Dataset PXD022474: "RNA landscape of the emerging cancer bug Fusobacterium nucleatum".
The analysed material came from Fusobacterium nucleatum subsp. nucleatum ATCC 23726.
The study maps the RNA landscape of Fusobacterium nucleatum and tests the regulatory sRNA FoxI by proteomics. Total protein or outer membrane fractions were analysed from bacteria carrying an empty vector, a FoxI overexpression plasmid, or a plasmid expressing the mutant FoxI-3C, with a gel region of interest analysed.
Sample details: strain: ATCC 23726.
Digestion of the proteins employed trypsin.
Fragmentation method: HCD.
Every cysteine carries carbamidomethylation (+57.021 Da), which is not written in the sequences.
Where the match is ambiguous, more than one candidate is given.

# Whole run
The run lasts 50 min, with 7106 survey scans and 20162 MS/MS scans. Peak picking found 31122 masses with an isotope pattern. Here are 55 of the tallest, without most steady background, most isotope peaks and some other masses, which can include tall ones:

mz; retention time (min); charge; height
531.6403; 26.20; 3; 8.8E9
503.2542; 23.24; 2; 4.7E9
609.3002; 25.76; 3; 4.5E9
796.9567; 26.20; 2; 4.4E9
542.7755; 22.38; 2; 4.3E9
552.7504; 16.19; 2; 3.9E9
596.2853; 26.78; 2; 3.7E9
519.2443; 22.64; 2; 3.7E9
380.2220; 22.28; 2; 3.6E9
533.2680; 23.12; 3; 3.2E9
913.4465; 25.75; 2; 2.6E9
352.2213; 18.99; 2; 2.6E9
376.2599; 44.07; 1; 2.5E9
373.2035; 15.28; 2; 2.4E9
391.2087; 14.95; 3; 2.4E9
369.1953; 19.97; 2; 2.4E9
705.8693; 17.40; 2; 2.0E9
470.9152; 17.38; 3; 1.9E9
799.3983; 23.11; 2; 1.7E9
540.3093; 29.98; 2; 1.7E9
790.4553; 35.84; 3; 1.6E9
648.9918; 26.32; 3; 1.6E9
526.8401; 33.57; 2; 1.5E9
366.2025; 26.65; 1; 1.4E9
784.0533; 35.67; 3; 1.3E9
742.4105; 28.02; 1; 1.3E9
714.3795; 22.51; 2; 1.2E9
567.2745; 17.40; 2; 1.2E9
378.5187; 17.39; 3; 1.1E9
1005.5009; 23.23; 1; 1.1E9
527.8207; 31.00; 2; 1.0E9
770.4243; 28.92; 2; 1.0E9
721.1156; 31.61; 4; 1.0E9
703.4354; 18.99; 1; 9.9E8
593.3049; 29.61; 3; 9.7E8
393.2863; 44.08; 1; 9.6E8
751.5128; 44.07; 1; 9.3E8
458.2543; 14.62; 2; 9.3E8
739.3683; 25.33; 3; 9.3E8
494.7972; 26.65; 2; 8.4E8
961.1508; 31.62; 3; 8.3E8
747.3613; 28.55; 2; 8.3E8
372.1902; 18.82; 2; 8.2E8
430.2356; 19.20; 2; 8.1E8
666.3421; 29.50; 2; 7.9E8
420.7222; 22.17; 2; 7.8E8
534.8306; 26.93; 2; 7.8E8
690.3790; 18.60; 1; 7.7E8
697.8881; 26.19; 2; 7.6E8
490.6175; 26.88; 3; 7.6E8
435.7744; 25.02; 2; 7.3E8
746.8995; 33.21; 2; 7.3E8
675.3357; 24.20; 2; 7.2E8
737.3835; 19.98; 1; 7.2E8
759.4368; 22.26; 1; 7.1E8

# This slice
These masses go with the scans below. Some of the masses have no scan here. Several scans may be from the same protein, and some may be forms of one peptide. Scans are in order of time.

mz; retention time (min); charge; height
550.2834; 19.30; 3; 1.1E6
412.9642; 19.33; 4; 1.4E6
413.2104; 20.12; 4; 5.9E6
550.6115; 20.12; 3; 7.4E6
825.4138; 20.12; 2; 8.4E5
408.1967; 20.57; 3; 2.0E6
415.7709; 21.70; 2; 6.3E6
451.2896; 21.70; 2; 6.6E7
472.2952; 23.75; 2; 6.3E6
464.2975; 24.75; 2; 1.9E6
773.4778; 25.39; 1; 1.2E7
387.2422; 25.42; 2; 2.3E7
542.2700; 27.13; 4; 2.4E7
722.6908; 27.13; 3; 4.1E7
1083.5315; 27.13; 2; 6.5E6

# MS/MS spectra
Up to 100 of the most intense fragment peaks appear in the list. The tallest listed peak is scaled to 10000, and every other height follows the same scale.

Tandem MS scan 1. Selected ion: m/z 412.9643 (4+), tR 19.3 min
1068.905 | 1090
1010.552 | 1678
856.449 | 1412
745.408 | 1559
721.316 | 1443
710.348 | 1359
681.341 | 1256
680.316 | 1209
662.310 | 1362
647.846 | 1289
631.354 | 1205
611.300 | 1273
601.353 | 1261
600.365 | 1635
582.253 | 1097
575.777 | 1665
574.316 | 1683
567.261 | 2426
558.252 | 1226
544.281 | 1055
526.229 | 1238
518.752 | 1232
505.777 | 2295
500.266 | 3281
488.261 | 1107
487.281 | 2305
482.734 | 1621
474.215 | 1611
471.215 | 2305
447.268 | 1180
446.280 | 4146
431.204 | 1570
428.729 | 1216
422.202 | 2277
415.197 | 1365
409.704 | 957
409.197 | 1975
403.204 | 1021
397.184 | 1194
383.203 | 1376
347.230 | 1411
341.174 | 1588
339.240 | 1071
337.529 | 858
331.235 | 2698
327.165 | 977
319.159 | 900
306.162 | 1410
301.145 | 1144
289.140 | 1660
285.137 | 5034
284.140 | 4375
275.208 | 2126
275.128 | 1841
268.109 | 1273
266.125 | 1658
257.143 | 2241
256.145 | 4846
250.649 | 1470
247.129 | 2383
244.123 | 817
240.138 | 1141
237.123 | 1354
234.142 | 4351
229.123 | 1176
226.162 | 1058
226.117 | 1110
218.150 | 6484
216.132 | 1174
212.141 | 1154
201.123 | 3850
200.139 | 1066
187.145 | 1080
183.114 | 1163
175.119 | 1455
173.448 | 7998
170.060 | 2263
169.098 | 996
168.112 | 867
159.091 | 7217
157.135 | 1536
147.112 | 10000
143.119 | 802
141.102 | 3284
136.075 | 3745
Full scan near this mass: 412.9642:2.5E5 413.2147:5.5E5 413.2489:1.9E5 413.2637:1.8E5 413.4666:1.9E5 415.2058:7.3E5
Explained peaks: 141.102 -> a2, 147.112 -> y1, 159.091 -> imm. W, 169.098 -> b2, 200.139 -> y2-H2O, 201.123 -> y2-NH3, 218.150 -> y2, 331.235 -> y3, 383.203 -> y10+++, 415.197 -> NGKD internal, 428.729 -> y8-NH3++, 471.215 -> WFH internal, 505.777 -> y9++, 647.846 -> y11++, 745.408 -> y7, 856.449 -> y8-NH3, 1010.552 -> y9
Proposed sequence: APWFHHQNGKDIAK
Est. probability: 0.99
Source protein: glycerophosphodiester phosphodiesterase (glpQ, D5REY0)

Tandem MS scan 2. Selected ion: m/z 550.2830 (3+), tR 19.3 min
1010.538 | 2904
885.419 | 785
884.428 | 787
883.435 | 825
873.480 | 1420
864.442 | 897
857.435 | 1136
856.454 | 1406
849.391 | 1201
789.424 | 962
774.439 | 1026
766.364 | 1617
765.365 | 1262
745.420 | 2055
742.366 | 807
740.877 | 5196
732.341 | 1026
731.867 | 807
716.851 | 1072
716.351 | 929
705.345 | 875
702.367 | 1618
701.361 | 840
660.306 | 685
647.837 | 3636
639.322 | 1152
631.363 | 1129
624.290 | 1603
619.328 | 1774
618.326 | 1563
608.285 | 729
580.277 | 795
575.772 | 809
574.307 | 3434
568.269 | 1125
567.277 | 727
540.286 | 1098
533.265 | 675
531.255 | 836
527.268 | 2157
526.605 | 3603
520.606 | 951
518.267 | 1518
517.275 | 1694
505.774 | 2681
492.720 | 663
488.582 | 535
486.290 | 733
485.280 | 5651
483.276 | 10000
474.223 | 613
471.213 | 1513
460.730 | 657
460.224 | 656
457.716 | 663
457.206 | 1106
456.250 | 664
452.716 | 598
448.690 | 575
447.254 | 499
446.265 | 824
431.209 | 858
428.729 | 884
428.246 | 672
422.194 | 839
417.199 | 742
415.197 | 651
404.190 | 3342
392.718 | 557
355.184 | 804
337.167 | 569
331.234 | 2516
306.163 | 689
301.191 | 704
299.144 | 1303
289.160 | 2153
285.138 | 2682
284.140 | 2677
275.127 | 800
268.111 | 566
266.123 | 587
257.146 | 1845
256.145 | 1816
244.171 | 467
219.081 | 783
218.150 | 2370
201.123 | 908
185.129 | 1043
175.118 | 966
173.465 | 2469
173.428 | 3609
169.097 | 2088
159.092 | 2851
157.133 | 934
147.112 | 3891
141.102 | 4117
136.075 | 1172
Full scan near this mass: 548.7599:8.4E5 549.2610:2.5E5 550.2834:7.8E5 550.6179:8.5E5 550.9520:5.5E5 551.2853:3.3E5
Same neutral mass as scan 1, in a different charge state and at about the same time. The peaks in common include that scan's b2, y1, y2, y3, y7, y9, y9++ and y11++.
Explained peaks: 141.102 -> a2, 147.112 -> y1, 159.092 -> imm. W, 169.097 -> b2, 201.123 -> y2-NH3, 218.150 -> y2, 331.234 -> y3, 337.167 -> b3-H2O, 415.197 -> NGKD internal, 422.194 -> FHH internal, 428.246 -> y4-H2O, 428.729 -> y8-NH3++, 431.209 -> PWF internal, 446.265 -> y4, 452.716 -> b7++, 471.213 -> WFH internal, 505.774 -> y9++, 526.605 -> y13+++, 568.269 -> PWFH internal, 574.307 -> y10++, 639.322 -> y11-NH3++, 647.837 -> y11++, 716.351 -> b12++, 716.851 -> b12++ isotope, 731.867 -> y12-H2O++, 740.877 -> y12++, 745.420 -> y7, 856.454 -> y8-NH3, 873.480 -> y8, 1010.538 -> y9
Proposed sequence: APWFHHQNGKDIAK
Est. probability: 0.99
Source protein: glycerophosphodiester phosphodiesterase (glpQ, D5REY0)
Apparently also in the isolation window: IAM[+15.9949]M[+15.9949]TLDGGR/2 at m/z 548.76, with 175.118 -> y1, 185.129 -> b2, 289.160 -> y3, 404.190 -> y4, 517.275 -> y5, 618.326 -> y6

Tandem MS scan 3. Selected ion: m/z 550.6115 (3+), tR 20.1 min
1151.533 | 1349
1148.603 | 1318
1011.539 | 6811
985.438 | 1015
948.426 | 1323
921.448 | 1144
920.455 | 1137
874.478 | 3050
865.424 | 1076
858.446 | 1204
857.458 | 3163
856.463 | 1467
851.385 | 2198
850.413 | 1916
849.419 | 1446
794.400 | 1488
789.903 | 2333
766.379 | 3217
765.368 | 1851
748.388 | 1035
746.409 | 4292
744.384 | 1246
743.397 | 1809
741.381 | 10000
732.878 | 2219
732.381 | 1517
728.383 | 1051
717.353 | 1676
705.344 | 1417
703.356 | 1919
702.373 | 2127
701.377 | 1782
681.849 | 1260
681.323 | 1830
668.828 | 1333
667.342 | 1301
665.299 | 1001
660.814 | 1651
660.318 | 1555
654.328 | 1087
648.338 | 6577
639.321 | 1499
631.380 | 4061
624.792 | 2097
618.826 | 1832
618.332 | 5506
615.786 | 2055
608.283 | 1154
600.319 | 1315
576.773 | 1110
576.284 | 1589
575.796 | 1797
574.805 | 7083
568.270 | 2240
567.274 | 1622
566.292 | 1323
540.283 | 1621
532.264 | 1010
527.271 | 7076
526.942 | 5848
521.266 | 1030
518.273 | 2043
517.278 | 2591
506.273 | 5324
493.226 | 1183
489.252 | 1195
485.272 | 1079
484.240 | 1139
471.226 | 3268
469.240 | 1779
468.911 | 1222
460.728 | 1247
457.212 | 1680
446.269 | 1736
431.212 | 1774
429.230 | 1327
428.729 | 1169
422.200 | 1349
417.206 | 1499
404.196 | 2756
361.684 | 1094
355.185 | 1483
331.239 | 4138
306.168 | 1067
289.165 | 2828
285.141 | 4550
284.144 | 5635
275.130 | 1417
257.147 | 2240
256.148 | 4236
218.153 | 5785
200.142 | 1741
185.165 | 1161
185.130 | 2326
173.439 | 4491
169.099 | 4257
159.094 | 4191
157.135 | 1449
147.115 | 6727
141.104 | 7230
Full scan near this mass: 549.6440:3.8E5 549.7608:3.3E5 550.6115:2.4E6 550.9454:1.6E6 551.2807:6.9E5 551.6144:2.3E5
Against scan 1, the neutral mass is about 0.98 Da heavier. The peaks in common include that scan's b2, y1, y2 and y3. Moved by the same mass, divided by the ion's charge: scan 1's y7 to 746.409, y9 to 1011.539, y9++ to 506.273, y11++ to 648.338.
Explained peaks: 141.104 -> a2, 147.115 -> y1, 159.094 -> imm. W, 169.099 -> b2, 200.142 -> y2-H2O, 218.153 -> y2, 331.239 -> y3, 355.185 -> b3, 422.200 -> FHH internal, 429.230 -> y8-NH3++, 431.212 -> PWF internal, 446.269 -> y4, 484.240 -> b4-H2O, 506.273 -> y9++, 526.942 -> y13+++, 527.271 -> y13+++ isotope, 566.292 -> y10-NH3++, 574.805 -> y10++, 608.283 -> WFHH internal, 631.380 -> y6, 639.321 -> b5, 648.338 -> y11++, 660.318 -> b11++, 732.381 -> y12-H2O++, 732.878 -> y12-H2O++ isotope, 741.381 -> y12++, 746.409 -> y7, 789.903 -> y13++, 856.463 -> y8-H2O, 857.458 -> y8-NH3, 874.478 -> y8, 1011.539 -> y9, 1148.603 -> y10
Proposed sequence: APWFHHQN[+0.9840]GKDIAK
Est. probability: 0.99
Source protein: glycerophosphodiester phosphodiesterase (glpQ, D5REY0)

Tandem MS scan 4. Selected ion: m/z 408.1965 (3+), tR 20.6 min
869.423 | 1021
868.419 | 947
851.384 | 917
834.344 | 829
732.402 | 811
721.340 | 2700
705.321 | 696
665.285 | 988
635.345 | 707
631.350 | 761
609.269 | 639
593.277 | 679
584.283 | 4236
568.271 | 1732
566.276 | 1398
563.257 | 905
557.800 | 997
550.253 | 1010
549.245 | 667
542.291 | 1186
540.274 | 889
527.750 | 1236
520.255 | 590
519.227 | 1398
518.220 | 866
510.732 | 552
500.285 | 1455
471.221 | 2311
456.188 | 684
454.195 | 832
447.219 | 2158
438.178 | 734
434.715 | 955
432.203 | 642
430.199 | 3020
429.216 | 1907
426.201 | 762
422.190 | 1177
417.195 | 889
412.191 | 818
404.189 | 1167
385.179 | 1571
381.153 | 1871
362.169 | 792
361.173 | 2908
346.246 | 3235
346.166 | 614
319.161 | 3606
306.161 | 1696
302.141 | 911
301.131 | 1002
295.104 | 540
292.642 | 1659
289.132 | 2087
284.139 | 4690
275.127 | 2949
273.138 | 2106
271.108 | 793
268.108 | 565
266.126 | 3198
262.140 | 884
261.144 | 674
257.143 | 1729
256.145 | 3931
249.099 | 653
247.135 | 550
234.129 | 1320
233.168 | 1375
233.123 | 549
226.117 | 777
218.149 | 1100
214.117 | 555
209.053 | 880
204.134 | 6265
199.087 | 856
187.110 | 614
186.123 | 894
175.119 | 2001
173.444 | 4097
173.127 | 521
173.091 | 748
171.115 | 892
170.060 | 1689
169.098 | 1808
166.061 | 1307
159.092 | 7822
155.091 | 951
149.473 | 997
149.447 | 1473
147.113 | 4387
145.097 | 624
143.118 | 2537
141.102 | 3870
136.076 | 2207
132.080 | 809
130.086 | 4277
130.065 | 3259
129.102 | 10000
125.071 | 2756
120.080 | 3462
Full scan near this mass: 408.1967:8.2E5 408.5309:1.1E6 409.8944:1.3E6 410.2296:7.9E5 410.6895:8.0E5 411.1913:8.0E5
Relative to scan 3, the neutral mass is about 427.24 Da lighter. Shared peaks include scan 3's b2 and y1. Shifted by that mass, divided by the ion's charge: scan 3's y6 to 204.134 (y2 here), y7 to 319.161 (y3 here), y9 to 584.283 (y5 here), y10 to 721.340 (y6 here), y10++ to 361.173 (y6++ here).
Explained peaks: 120.080 -> imm. F, 129.102 -> y1-H2O, 130.086 -> y1-NH3, 141.102 -> a2, 147.113 -> y1, 159.092 -> imm. W, 169.098 -> b2, 186.123 -> y2-H2O, 187.110 -> y2-NH3, 204.134 -> y2, 292.642 -> y5++, 319.161 -> y3, 361.173 -> y6++, 381.153 -> HQN[+0.9840] internal, 426.201 -> y7-NH3++, 430.199 -> y4-NH3, 434.715 -> y7++, 438.178 -> HQN[+0.9840]G internal, 447.219 -> y4, 519.227 -> y8-NH3++, 527.750 -> y8++, 550.253 -> FHHQ internal, 568.271 -> PWFH internal, 584.283 -> y5, 721.340 -> y6, 851.384 -> y7-NH3, 868.419 -> y7, 869.423 -> y7 isotope
Proposed sequence: APWFHHQN[+0.9840]GK
Est. probability: 0.99
Source protein: glycerophosphodiester phosphodiesterase (glpQ, D5REY0)

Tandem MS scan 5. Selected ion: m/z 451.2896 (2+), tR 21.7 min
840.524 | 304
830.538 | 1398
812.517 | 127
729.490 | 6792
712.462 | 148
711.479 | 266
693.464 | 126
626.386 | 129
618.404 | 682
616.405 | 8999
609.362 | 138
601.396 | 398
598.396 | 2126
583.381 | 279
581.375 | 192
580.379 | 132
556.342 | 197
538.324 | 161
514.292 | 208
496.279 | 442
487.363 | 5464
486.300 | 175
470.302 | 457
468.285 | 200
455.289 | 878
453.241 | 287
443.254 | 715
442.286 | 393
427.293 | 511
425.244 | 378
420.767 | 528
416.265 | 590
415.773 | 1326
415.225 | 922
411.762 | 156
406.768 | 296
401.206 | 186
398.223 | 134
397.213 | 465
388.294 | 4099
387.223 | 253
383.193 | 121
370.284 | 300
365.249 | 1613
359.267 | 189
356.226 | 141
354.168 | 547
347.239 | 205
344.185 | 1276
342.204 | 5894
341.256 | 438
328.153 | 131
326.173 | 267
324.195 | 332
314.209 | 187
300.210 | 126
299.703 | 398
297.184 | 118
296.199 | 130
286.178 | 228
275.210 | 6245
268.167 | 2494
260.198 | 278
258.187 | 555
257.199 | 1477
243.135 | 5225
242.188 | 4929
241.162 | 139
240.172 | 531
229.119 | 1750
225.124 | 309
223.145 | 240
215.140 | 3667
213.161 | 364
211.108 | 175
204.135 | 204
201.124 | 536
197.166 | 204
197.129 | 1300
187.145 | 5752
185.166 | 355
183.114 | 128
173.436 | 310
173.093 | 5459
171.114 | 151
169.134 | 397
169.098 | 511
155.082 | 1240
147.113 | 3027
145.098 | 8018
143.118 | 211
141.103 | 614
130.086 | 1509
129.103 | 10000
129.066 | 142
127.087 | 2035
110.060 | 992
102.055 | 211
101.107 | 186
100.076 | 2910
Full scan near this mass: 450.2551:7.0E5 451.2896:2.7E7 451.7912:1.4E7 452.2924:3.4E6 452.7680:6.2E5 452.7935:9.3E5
Explained peaks: 101.107 -> imm. K, 102.055 -> imm. E, 129.103 -> y1-H2O, 130.086 -> y1-NH3, 145.098 -> a2, 147.113 -> y1, 155.082 -> b2-H2O, 173.093 -> b2, 185.166 -> VL-CO internal, 187.145 -> TL-CO internal, 197.129 -> TL-H2O internal, 201.124 -> EV-CO internal, 211.108 -> EV-H2O internal, 213.161 -> VL internal, 215.140 -> TL internal, 225.124 -> LE-H2O internal, 229.119 -> EV internal, 242.188 -> LK internal, 243.135 -> LE internal, 257.199 -> y2-H2O, 268.167 -> b3-H2O, 275.210 -> y2, 286.178 -> b3, 299.703 -> y5-H2O++, 324.195 -> LEV-H2O internal, 326.173 -> TLE-H2O internal, 341.256 -> VLK internal, 342.204 -> LEV internal, 344.185 -> TLE internal, 365.249 -> y6++, 370.284 -> y3-H2O, 387.223 -> a4, 388.294 -> y3, 397.213 -> b4-H2O, 406.768 -> y7-H2O++, 415.225 -> b4, 415.773 -> y7++, 442.286 -> precursor-H2O++, 443.254 -> TLEV internal, 455.289 -> LEVL internal, 470.302 -> EVLK internal, 487.363 -> y4, 496.279 -> b5-H2O, 514.292 -> b5, 598.396 -> y5-H2O, 609.362 -> b6-H2O, 616.405 -> y5, 711.479 -> y6-H2O, 712.462 -> y6-NH3, 729.490 -> y6, 830.538 -> y7
Proposed sequence: ATLEVLKK
Est. probability: 0.99
Source protein: glycerophosphodiester phosphodiesterase (glpQ, D5REY0)

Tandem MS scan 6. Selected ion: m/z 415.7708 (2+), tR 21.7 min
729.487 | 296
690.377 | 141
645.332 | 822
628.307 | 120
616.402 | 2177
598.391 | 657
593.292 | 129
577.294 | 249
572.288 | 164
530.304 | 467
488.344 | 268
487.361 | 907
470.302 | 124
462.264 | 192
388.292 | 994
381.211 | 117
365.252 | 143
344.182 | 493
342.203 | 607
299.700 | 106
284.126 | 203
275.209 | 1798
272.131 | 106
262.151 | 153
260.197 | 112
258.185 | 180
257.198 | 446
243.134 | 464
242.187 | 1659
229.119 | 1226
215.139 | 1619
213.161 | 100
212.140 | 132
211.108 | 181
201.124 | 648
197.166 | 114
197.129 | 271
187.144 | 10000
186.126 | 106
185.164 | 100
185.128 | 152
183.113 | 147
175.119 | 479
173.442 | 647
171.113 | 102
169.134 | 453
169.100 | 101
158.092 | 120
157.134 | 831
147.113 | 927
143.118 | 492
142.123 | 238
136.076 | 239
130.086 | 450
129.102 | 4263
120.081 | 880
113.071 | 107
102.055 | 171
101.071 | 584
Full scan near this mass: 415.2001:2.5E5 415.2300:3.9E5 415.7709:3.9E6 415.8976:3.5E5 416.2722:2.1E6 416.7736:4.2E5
Compared with scan 5, this peptide measures about 71.04 Da lighter. The two peak together, so the shorter may have broken off the longer in the ion source. Recurring here: that scan's y1, y2, y3, y4, y5, y6 and y6++. Moved by the same mass: that scan's b3 to 215.139 (b2 here), b4 to 344.182 (b3 here).
Explained peaks: 102.055 -> imm. E, 129.102 -> y1-H2O, 130.086 -> y1-NH3, 147.113 -> y1, 185.164 -> VL-CO internal, 187.144 -> a2, 197.129 -> b2-H2O, 201.124 -> EV-CO internal, 211.108 -> EV-H2O internal, 213.161 -> VL internal, 215.139 -> b2, 229.119 -> EV internal, 242.187 -> LK internal, 243.134 -> LE internal, 257.198 -> y2-H2O, 275.209 -> y2, 299.700 -> y5-H2O++, 342.203 -> LEV internal, 344.182 -> b3, 365.252 -> y6++, 388.292 -> y3, 487.361 -> y4, 598.391 -> y5-H2O, 616.402 -> y5, 729.487 -> y6
Proposed sequence: TLEVLKK
Est. probability: 0.99
Source protein: glycerophosphodiester phosphodiesterase (glpQ, D5REY0)

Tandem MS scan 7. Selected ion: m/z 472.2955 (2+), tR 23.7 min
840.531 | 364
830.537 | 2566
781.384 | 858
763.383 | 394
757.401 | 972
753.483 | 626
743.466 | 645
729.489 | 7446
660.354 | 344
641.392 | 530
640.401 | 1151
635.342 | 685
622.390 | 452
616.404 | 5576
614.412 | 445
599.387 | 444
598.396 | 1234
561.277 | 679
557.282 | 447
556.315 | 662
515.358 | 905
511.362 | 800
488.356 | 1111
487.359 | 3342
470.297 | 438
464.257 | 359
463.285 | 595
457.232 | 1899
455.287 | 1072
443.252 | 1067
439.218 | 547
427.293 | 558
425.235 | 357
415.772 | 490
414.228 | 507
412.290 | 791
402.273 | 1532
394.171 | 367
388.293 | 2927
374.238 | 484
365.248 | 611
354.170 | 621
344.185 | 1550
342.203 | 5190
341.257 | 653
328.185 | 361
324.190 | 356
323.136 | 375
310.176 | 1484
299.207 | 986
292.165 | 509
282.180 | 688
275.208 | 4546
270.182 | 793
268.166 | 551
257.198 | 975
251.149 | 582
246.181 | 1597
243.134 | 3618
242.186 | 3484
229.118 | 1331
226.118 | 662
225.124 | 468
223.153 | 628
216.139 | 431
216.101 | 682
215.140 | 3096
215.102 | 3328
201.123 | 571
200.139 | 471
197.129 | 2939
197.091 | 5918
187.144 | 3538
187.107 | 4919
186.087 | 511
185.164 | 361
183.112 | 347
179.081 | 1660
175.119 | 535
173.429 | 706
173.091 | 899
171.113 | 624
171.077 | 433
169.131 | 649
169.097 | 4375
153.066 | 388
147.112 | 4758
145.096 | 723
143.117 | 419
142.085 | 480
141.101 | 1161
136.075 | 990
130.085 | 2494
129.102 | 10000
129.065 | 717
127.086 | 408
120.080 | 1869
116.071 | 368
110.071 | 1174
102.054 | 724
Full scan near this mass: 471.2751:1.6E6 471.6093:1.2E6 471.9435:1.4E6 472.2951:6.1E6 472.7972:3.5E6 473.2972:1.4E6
Compared with scan 5, the neutral mass is about 42.01 Da heavier. Recurring here: that scan's y2, y3, y4, y5, y6, y6++, y7 and y7++. Shifted by that mass: scan 5's b2 to 215.102, b3 to 328.185, b4 to 457.232.
Explained peaks: 102.054 -> imm. E, 129.102 -> y1-H2O, 130.085 -> y1-NH3, 147.112 -> y1, 187.107 -> a2, 197.091 -> b2-H2O, 215.102 -> b2, 257.198 -> y2-H2O, 275.208 -> y2, 310.176 -> b3-H2O, 324.190 -> LEV-H2O internal, 328.185 -> b3, 341.257 -> VLK internal, 342.203 -> LEV internal, 344.185 -> TLE internal, 365.248 -> y6++, 388.293 -> y3, 415.772 -> y7++, 439.218 -> b4-H2O, 443.252 -> TLEV internal, 455.287 -> LEVL internal, 457.232 -> b4, 463.285 -> precursor-H2O++, 470.297 -> EVLK internal, 487.359 -> y4, 598.396 -> y5-H2O, 616.404 -> y5, 729.489 -> y6, 830.537 -> y7
Proposed sequence: [+42.0106]-ATLEVLKK
Est. probability: 0.85
Lower-ranked matches: other, 0.15
Source protein: glycerophosphodiester phosphodiesterase (glpQ, D5REY0)

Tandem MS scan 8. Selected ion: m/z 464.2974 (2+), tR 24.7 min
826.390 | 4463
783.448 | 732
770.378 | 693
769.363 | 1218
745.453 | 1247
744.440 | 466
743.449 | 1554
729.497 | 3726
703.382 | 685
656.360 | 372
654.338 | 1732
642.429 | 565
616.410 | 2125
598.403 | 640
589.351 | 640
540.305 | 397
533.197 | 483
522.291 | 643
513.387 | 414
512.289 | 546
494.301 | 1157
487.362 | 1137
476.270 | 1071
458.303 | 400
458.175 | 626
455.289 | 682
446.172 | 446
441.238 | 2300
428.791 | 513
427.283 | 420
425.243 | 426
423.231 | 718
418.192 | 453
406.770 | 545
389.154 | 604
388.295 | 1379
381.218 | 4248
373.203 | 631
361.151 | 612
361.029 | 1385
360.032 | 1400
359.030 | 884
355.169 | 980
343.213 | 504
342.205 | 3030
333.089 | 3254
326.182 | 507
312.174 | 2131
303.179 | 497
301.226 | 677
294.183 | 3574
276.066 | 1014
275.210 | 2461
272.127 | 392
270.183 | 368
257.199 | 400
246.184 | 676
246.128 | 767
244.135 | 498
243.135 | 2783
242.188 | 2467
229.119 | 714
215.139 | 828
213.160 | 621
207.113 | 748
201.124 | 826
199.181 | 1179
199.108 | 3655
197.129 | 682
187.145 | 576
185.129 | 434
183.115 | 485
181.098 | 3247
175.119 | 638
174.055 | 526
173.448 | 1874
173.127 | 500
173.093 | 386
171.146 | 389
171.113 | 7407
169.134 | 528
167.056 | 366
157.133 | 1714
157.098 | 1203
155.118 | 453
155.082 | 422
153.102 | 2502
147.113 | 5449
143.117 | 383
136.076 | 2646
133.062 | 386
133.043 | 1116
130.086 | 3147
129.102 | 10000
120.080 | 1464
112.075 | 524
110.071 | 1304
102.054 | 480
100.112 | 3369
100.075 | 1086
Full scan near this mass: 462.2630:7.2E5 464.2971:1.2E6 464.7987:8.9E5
Against scan 5, this peptide measures about 26.02 Da heavier. Shared peaks include that scan's y1, y2, y3, y4, y5 and y6. Moved by the same mass: scan 5's b2 to 199.108, b4 to 441.238, b5 to 540.305.
Explained peaks: 102.054 -> imm. E, 129.102 -> y1-H2O, 130.086 -> y1-NH3, 147.113 -> y1, 171.113 -> a2, 181.098 -> b2-H2O, 199.108 -> b2, 257.199 -> y2-H2O, 275.210 -> y2, 294.183 -> b3-H2O, 342.205 -> LEV internal, 388.295 -> y3, 406.770 -> y7-H2O++, 423.231 -> b4-H2O, 441.238 -> b4, 455.289 -> precursor-H2O++, 487.362 -> y4, 522.291 -> b5-H2O, 540.305 -> b5, 598.403 -> y5-H2O, 616.410 -> y5, 729.497 -> y6
Proposed sequence: [+26.0157]-ATLEVLKK
Est. probability: 0.80
Lower-ranked matches: other, 0.20
Source protein: glycerophosphodiester phosphodiesterase (glpQ, D5REY0), if the peptide is right

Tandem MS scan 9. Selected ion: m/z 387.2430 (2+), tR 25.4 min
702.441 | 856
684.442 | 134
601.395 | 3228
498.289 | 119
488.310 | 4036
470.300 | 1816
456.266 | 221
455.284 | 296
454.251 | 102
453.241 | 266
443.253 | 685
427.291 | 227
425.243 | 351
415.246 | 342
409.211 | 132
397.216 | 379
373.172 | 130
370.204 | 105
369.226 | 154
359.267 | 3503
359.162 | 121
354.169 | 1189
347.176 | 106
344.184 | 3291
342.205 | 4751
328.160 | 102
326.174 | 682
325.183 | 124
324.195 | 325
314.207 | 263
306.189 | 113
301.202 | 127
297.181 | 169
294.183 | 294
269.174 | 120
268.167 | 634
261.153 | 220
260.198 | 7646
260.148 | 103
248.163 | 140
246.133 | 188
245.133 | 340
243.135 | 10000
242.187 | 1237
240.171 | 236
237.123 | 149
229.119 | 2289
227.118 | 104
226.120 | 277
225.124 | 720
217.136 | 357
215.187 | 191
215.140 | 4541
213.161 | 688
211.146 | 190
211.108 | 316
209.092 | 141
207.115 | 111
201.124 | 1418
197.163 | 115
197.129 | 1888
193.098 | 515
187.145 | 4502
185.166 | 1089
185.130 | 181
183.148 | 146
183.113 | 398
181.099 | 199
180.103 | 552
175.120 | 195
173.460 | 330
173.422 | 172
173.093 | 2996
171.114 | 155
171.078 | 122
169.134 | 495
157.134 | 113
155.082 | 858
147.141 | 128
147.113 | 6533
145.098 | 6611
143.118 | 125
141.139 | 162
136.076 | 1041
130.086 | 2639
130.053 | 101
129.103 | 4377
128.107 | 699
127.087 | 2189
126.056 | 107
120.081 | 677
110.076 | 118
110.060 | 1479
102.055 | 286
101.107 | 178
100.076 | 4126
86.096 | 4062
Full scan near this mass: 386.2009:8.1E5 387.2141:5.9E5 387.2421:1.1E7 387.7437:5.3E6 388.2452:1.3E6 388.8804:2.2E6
Relative to scan 5, the neutral mass is about 128.09 Da lighter. The peaks in common include that scan's b2 and y1. Moved by the same mass, divided by the ion's charge: that scan's y3 to 260.198 (y2 here), y4 to 359.267 (y3 here), y5 to 488.310 (y4 here), y6 to 601.395 (y5 here), y6++ to 301.202 (y5++ here).
Explained peaks: 86.096 -> imm. L/I, 101.107 -> imm. K, 102.055 -> imm. E, 129.103 -> y1-H2O, 130.086 -> y1-NH3, 145.098 -> a2, 147.113 -> y1, 155.082 -> b2-H2O, 173.093 -> b2, 185.166 -> VL-CO internal, 187.145 -> TL-CO internal, 197.129 -> TL-H2O internal, 201.124 -> EV-CO internal, 211.108 -> EV-H2O internal, 213.161 -> VL internal, 215.140 -> TL internal, 225.124 -> LE-H2O internal, 229.119 -> EV internal, 242.187 -> y2-H2O, 243.135 -> LE internal, 260.198 -> y2, 268.167 -> b3-H2O, 301.202 -> y5++, 324.195 -> LEV-H2O internal, 326.174 -> TLE-H2O internal, 342.205 -> LEV internal, 344.184 -> TLE internal, 359.267 -> y3, 443.253 -> TLEV internal, 470.300 -> y4-H2O, 488.310 -> y4, 601.395 -> y5, 702.441 -> y6
Proposed sequence: ATLEVLK
Est. probability: 0.99
Source protein: glycerophosphodiester phosphodiesterase (glpQ, D5REY0)

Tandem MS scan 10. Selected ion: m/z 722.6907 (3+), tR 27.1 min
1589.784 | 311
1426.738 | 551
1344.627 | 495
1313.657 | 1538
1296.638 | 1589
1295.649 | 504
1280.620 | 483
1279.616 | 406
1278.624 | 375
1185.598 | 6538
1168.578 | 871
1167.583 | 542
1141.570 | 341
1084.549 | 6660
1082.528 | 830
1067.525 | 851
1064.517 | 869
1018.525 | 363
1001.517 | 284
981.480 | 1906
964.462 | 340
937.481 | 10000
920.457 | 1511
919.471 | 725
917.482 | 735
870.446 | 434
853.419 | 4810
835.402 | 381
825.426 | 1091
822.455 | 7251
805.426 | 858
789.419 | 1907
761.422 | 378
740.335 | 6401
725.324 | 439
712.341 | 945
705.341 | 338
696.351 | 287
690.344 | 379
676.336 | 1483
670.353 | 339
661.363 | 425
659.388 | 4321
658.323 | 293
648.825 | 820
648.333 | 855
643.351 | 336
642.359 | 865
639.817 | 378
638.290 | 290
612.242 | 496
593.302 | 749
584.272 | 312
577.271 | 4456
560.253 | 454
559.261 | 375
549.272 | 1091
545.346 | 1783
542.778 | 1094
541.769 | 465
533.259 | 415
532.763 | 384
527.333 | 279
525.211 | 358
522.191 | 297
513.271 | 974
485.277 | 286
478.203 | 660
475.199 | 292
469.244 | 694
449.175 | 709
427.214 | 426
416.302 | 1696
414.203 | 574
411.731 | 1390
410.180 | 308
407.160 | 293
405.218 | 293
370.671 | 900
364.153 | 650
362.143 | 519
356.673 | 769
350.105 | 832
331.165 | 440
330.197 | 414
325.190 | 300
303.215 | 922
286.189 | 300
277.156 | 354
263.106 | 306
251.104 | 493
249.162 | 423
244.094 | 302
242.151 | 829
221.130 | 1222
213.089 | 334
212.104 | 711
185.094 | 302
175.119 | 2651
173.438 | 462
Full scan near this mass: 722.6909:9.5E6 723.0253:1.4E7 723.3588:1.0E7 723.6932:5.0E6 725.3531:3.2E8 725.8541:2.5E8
Explained peaks: 175.119 -> y1, 242.151 -> LQ internal, 244.094 -> NE internal, 249.162 -> YL-CO internal, 263.106 -> FD internal, 277.156 -> YL internal, 286.189 -> y2-NH3, 303.215 -> y2, 330.197 -> y5++, 331.165 -> b3, 350.105 -> SDM[+15.9949] internal, 362.143 -> DM[+15.9949]V internal, 364.153 -> TFD internal, 370.671 -> b6++, 405.218 -> YLQ internal, 407.160 -> YNE internal, 410.180 -> M[+15.9949]VY internal, 411.731 -> y6++, 414.203 -> b4-CH4SO, 416.302 -> y3, 427.214 -> b7++, 449.175 -> SDM[+15.9949]V internal, 469.244 -> y7++, 478.203 -> b4, 485.277 -> NELK internal, 513.271 -> b5-CH4SO, 522.191 -> DYNE internal, 527.333 -> y4-H2O, 532.763 -> b9-H2O++, 533.259 -> b9-NH3++, 541.769 -> b9++, 542.778 -> y8++, 545.346 -> y4, 549.272 -> a5, 559.261 -> b5-H2O, 577.271 -> b5, 593.302 -> y9++, 642.359 -> y5-NH3, 648.333 -> y10-H2O++, 648.825 -> y10-NH3++, 659.388 -> y5, 676.336 -> b6-CH4SO, 712.341 -> a6, 740.335 -> b6, 789.419 -> b7-CH4SO, 805.426 -> y6-NH3, 822.455 -> y6, 825.426 -> a7, 835.402 -> b7-H2O, 853.419 -> b7, 917.482 -> b8-CH4SO, 919.471 -> y7-H2O, 920.457 -> y7-NH3, 937.481 -> y7, 981.480 -> b8, 1018.525 -> b9-CH4SO, 1064.517 -> b9-H2O, 1067.525 -> y8-NH3, 1082.528 -> b9, 1084.549 -> y8, 1167.583 -> y9-H2O, 1168.578 -> y9-NH3, 1185.598 -> y9, 1280.620 -> b11-CH4SO, 1295.649 -> y10-H2O, 1296.638 -> y10-NH3, 1313.657 -> y10, 1344.627 -> b11, 1426.738 -> y11
Proposed sequence: KSDM[+15.9949]VYLQTFDYNELKR
Est. probability: 0.99
Source protein: glycerophosphodiester phosphodiesterase (glpQ, D5REY0)

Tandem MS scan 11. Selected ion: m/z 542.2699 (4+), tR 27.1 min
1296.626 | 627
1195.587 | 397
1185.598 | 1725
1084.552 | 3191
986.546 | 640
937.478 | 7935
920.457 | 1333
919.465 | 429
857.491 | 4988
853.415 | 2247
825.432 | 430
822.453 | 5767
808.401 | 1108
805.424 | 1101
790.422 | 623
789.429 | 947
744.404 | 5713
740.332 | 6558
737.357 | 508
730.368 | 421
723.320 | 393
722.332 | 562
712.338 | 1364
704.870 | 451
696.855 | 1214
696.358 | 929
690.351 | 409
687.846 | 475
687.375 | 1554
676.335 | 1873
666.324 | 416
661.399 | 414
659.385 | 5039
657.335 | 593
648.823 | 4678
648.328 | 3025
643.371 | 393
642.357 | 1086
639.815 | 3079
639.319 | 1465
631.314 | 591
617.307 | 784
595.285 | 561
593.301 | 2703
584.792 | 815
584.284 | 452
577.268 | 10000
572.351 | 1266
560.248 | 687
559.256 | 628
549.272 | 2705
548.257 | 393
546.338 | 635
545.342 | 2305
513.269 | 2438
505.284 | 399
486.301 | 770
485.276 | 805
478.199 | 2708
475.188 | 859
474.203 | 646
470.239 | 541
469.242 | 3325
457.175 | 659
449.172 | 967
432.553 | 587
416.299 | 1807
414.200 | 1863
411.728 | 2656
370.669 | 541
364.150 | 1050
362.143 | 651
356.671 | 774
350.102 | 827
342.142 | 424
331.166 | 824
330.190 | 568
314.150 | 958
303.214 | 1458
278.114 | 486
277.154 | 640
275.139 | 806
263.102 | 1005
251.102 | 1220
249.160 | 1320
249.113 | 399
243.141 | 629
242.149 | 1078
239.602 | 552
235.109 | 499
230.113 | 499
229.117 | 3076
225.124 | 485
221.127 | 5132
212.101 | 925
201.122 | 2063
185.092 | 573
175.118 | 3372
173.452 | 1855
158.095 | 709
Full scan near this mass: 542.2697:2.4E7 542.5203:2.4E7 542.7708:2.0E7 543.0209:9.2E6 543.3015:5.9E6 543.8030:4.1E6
The same neutral mass as scan 10, in a different charge state and at about the same time. Recurring here: scan 10's y5, y6, y6++, y7, y7++, y8, y9 and y9++.
Explained peaks: 158.095 -> y1-NH3, 175.118 -> y1, 230.113 -> QT internal, 235.109 -> FD-CO internal, 239.602 -> b4++, 242.149 -> LQ internal, 249.160 -> YL-CO internal, 263.102 -> FD internal, 277.154 -> YL internal, 278.114 -> YN internal, 303.214 -> y2, 331.166 -> b3, 350.102 -> SDM[+15.9949] internal, 364.150 -> TFD internal, 370.669 -> b6++, 411.728 -> y6++, 414.200 -> b4-CH4SO, 416.299 -> y3, 449.172 -> SDM[+15.9949]V internal, 469.242 -> y7++, 478.199 -> b4, 485.276 -> NELK internal, 513.269 -> b5-CH4SO, 545.342 -> y4, 549.272 -> a5, 559.256 -> b5-H2O, 560.248 -> b5-NH3, 577.268 -> b5, 584.792 -> y9-NH3++, 593.301 -> y9++, 642.357 -> y5-NH3, 648.328 -> y10-H2O++, 648.823 -> y10-NH3++, 657.335 -> y10++, 659.385 -> y5, 676.335 -> b6-CH4SO, 704.870 -> y11-H2O++, 712.338 -> a6, 722.332 -> b6-H2O, 740.332 -> b6, 805.424 -> y6-NH3, 822.453 -> y6, 853.415 -> b7, 919.465 -> y7-H2O, 920.457 -> y7-NH3, 937.478 -> y7, 1084.552 -> y8, 1185.598 -> y9, 1296.626 -> y10-NH3
Proposed sequence: KSDM[+15.9949]VYLQTFDYNELKR
Est. probability: 0.99
Source protein: glycerophosphodiester phosphodiesterase (glpQ, D5REY0)

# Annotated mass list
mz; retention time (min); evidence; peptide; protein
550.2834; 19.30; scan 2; APWFHHQNGKDIAK; glpQ
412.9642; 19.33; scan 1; APWFHHQNGKDIAK; glpQ
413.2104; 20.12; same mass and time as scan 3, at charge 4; APWFHHQN[+0.9840]GKDIAK; glpQ
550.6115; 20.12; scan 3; APWFHHQN[+0.9840]GKDIAK; glpQ
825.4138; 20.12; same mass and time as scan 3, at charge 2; APWFHHQN[+0.9840]GKDIAK; glpQ
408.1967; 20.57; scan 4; APWFHHQN[+0.9840]GK; glpQ
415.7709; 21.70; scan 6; TLEVLKK; glpQ
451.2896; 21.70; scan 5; ATLEVLKK; glpQ
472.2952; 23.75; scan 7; [+42.0106]-ATLEVLKK; glpQ
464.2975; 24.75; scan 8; [+26.0157]-ATLEVLKK (uncertain); glpQ, if the peptide is right
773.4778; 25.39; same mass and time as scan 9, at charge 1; ATLEVLK; glpQ
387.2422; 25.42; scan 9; ATLEVLK; glpQ
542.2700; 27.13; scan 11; KSDM[+15.9949]VYLQTFDYNELKR; glpQ
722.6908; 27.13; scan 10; KSDM[+15.9949]VYLQTFDYNELKR; glpQ
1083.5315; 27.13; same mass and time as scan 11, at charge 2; KSDM[+15.9949]VYLQTFDYNELKR; glpQ

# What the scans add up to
- Scans 1, 2, 3, 4, 5, 6, 7, 9, 10 and 11: 6 peptides of glycerophosphodiester phosphodiesterase (glpQ, D5REY0). These scans cover residues 168-189 and 195-211 of its 357 residues. Scan 8 may belong here too.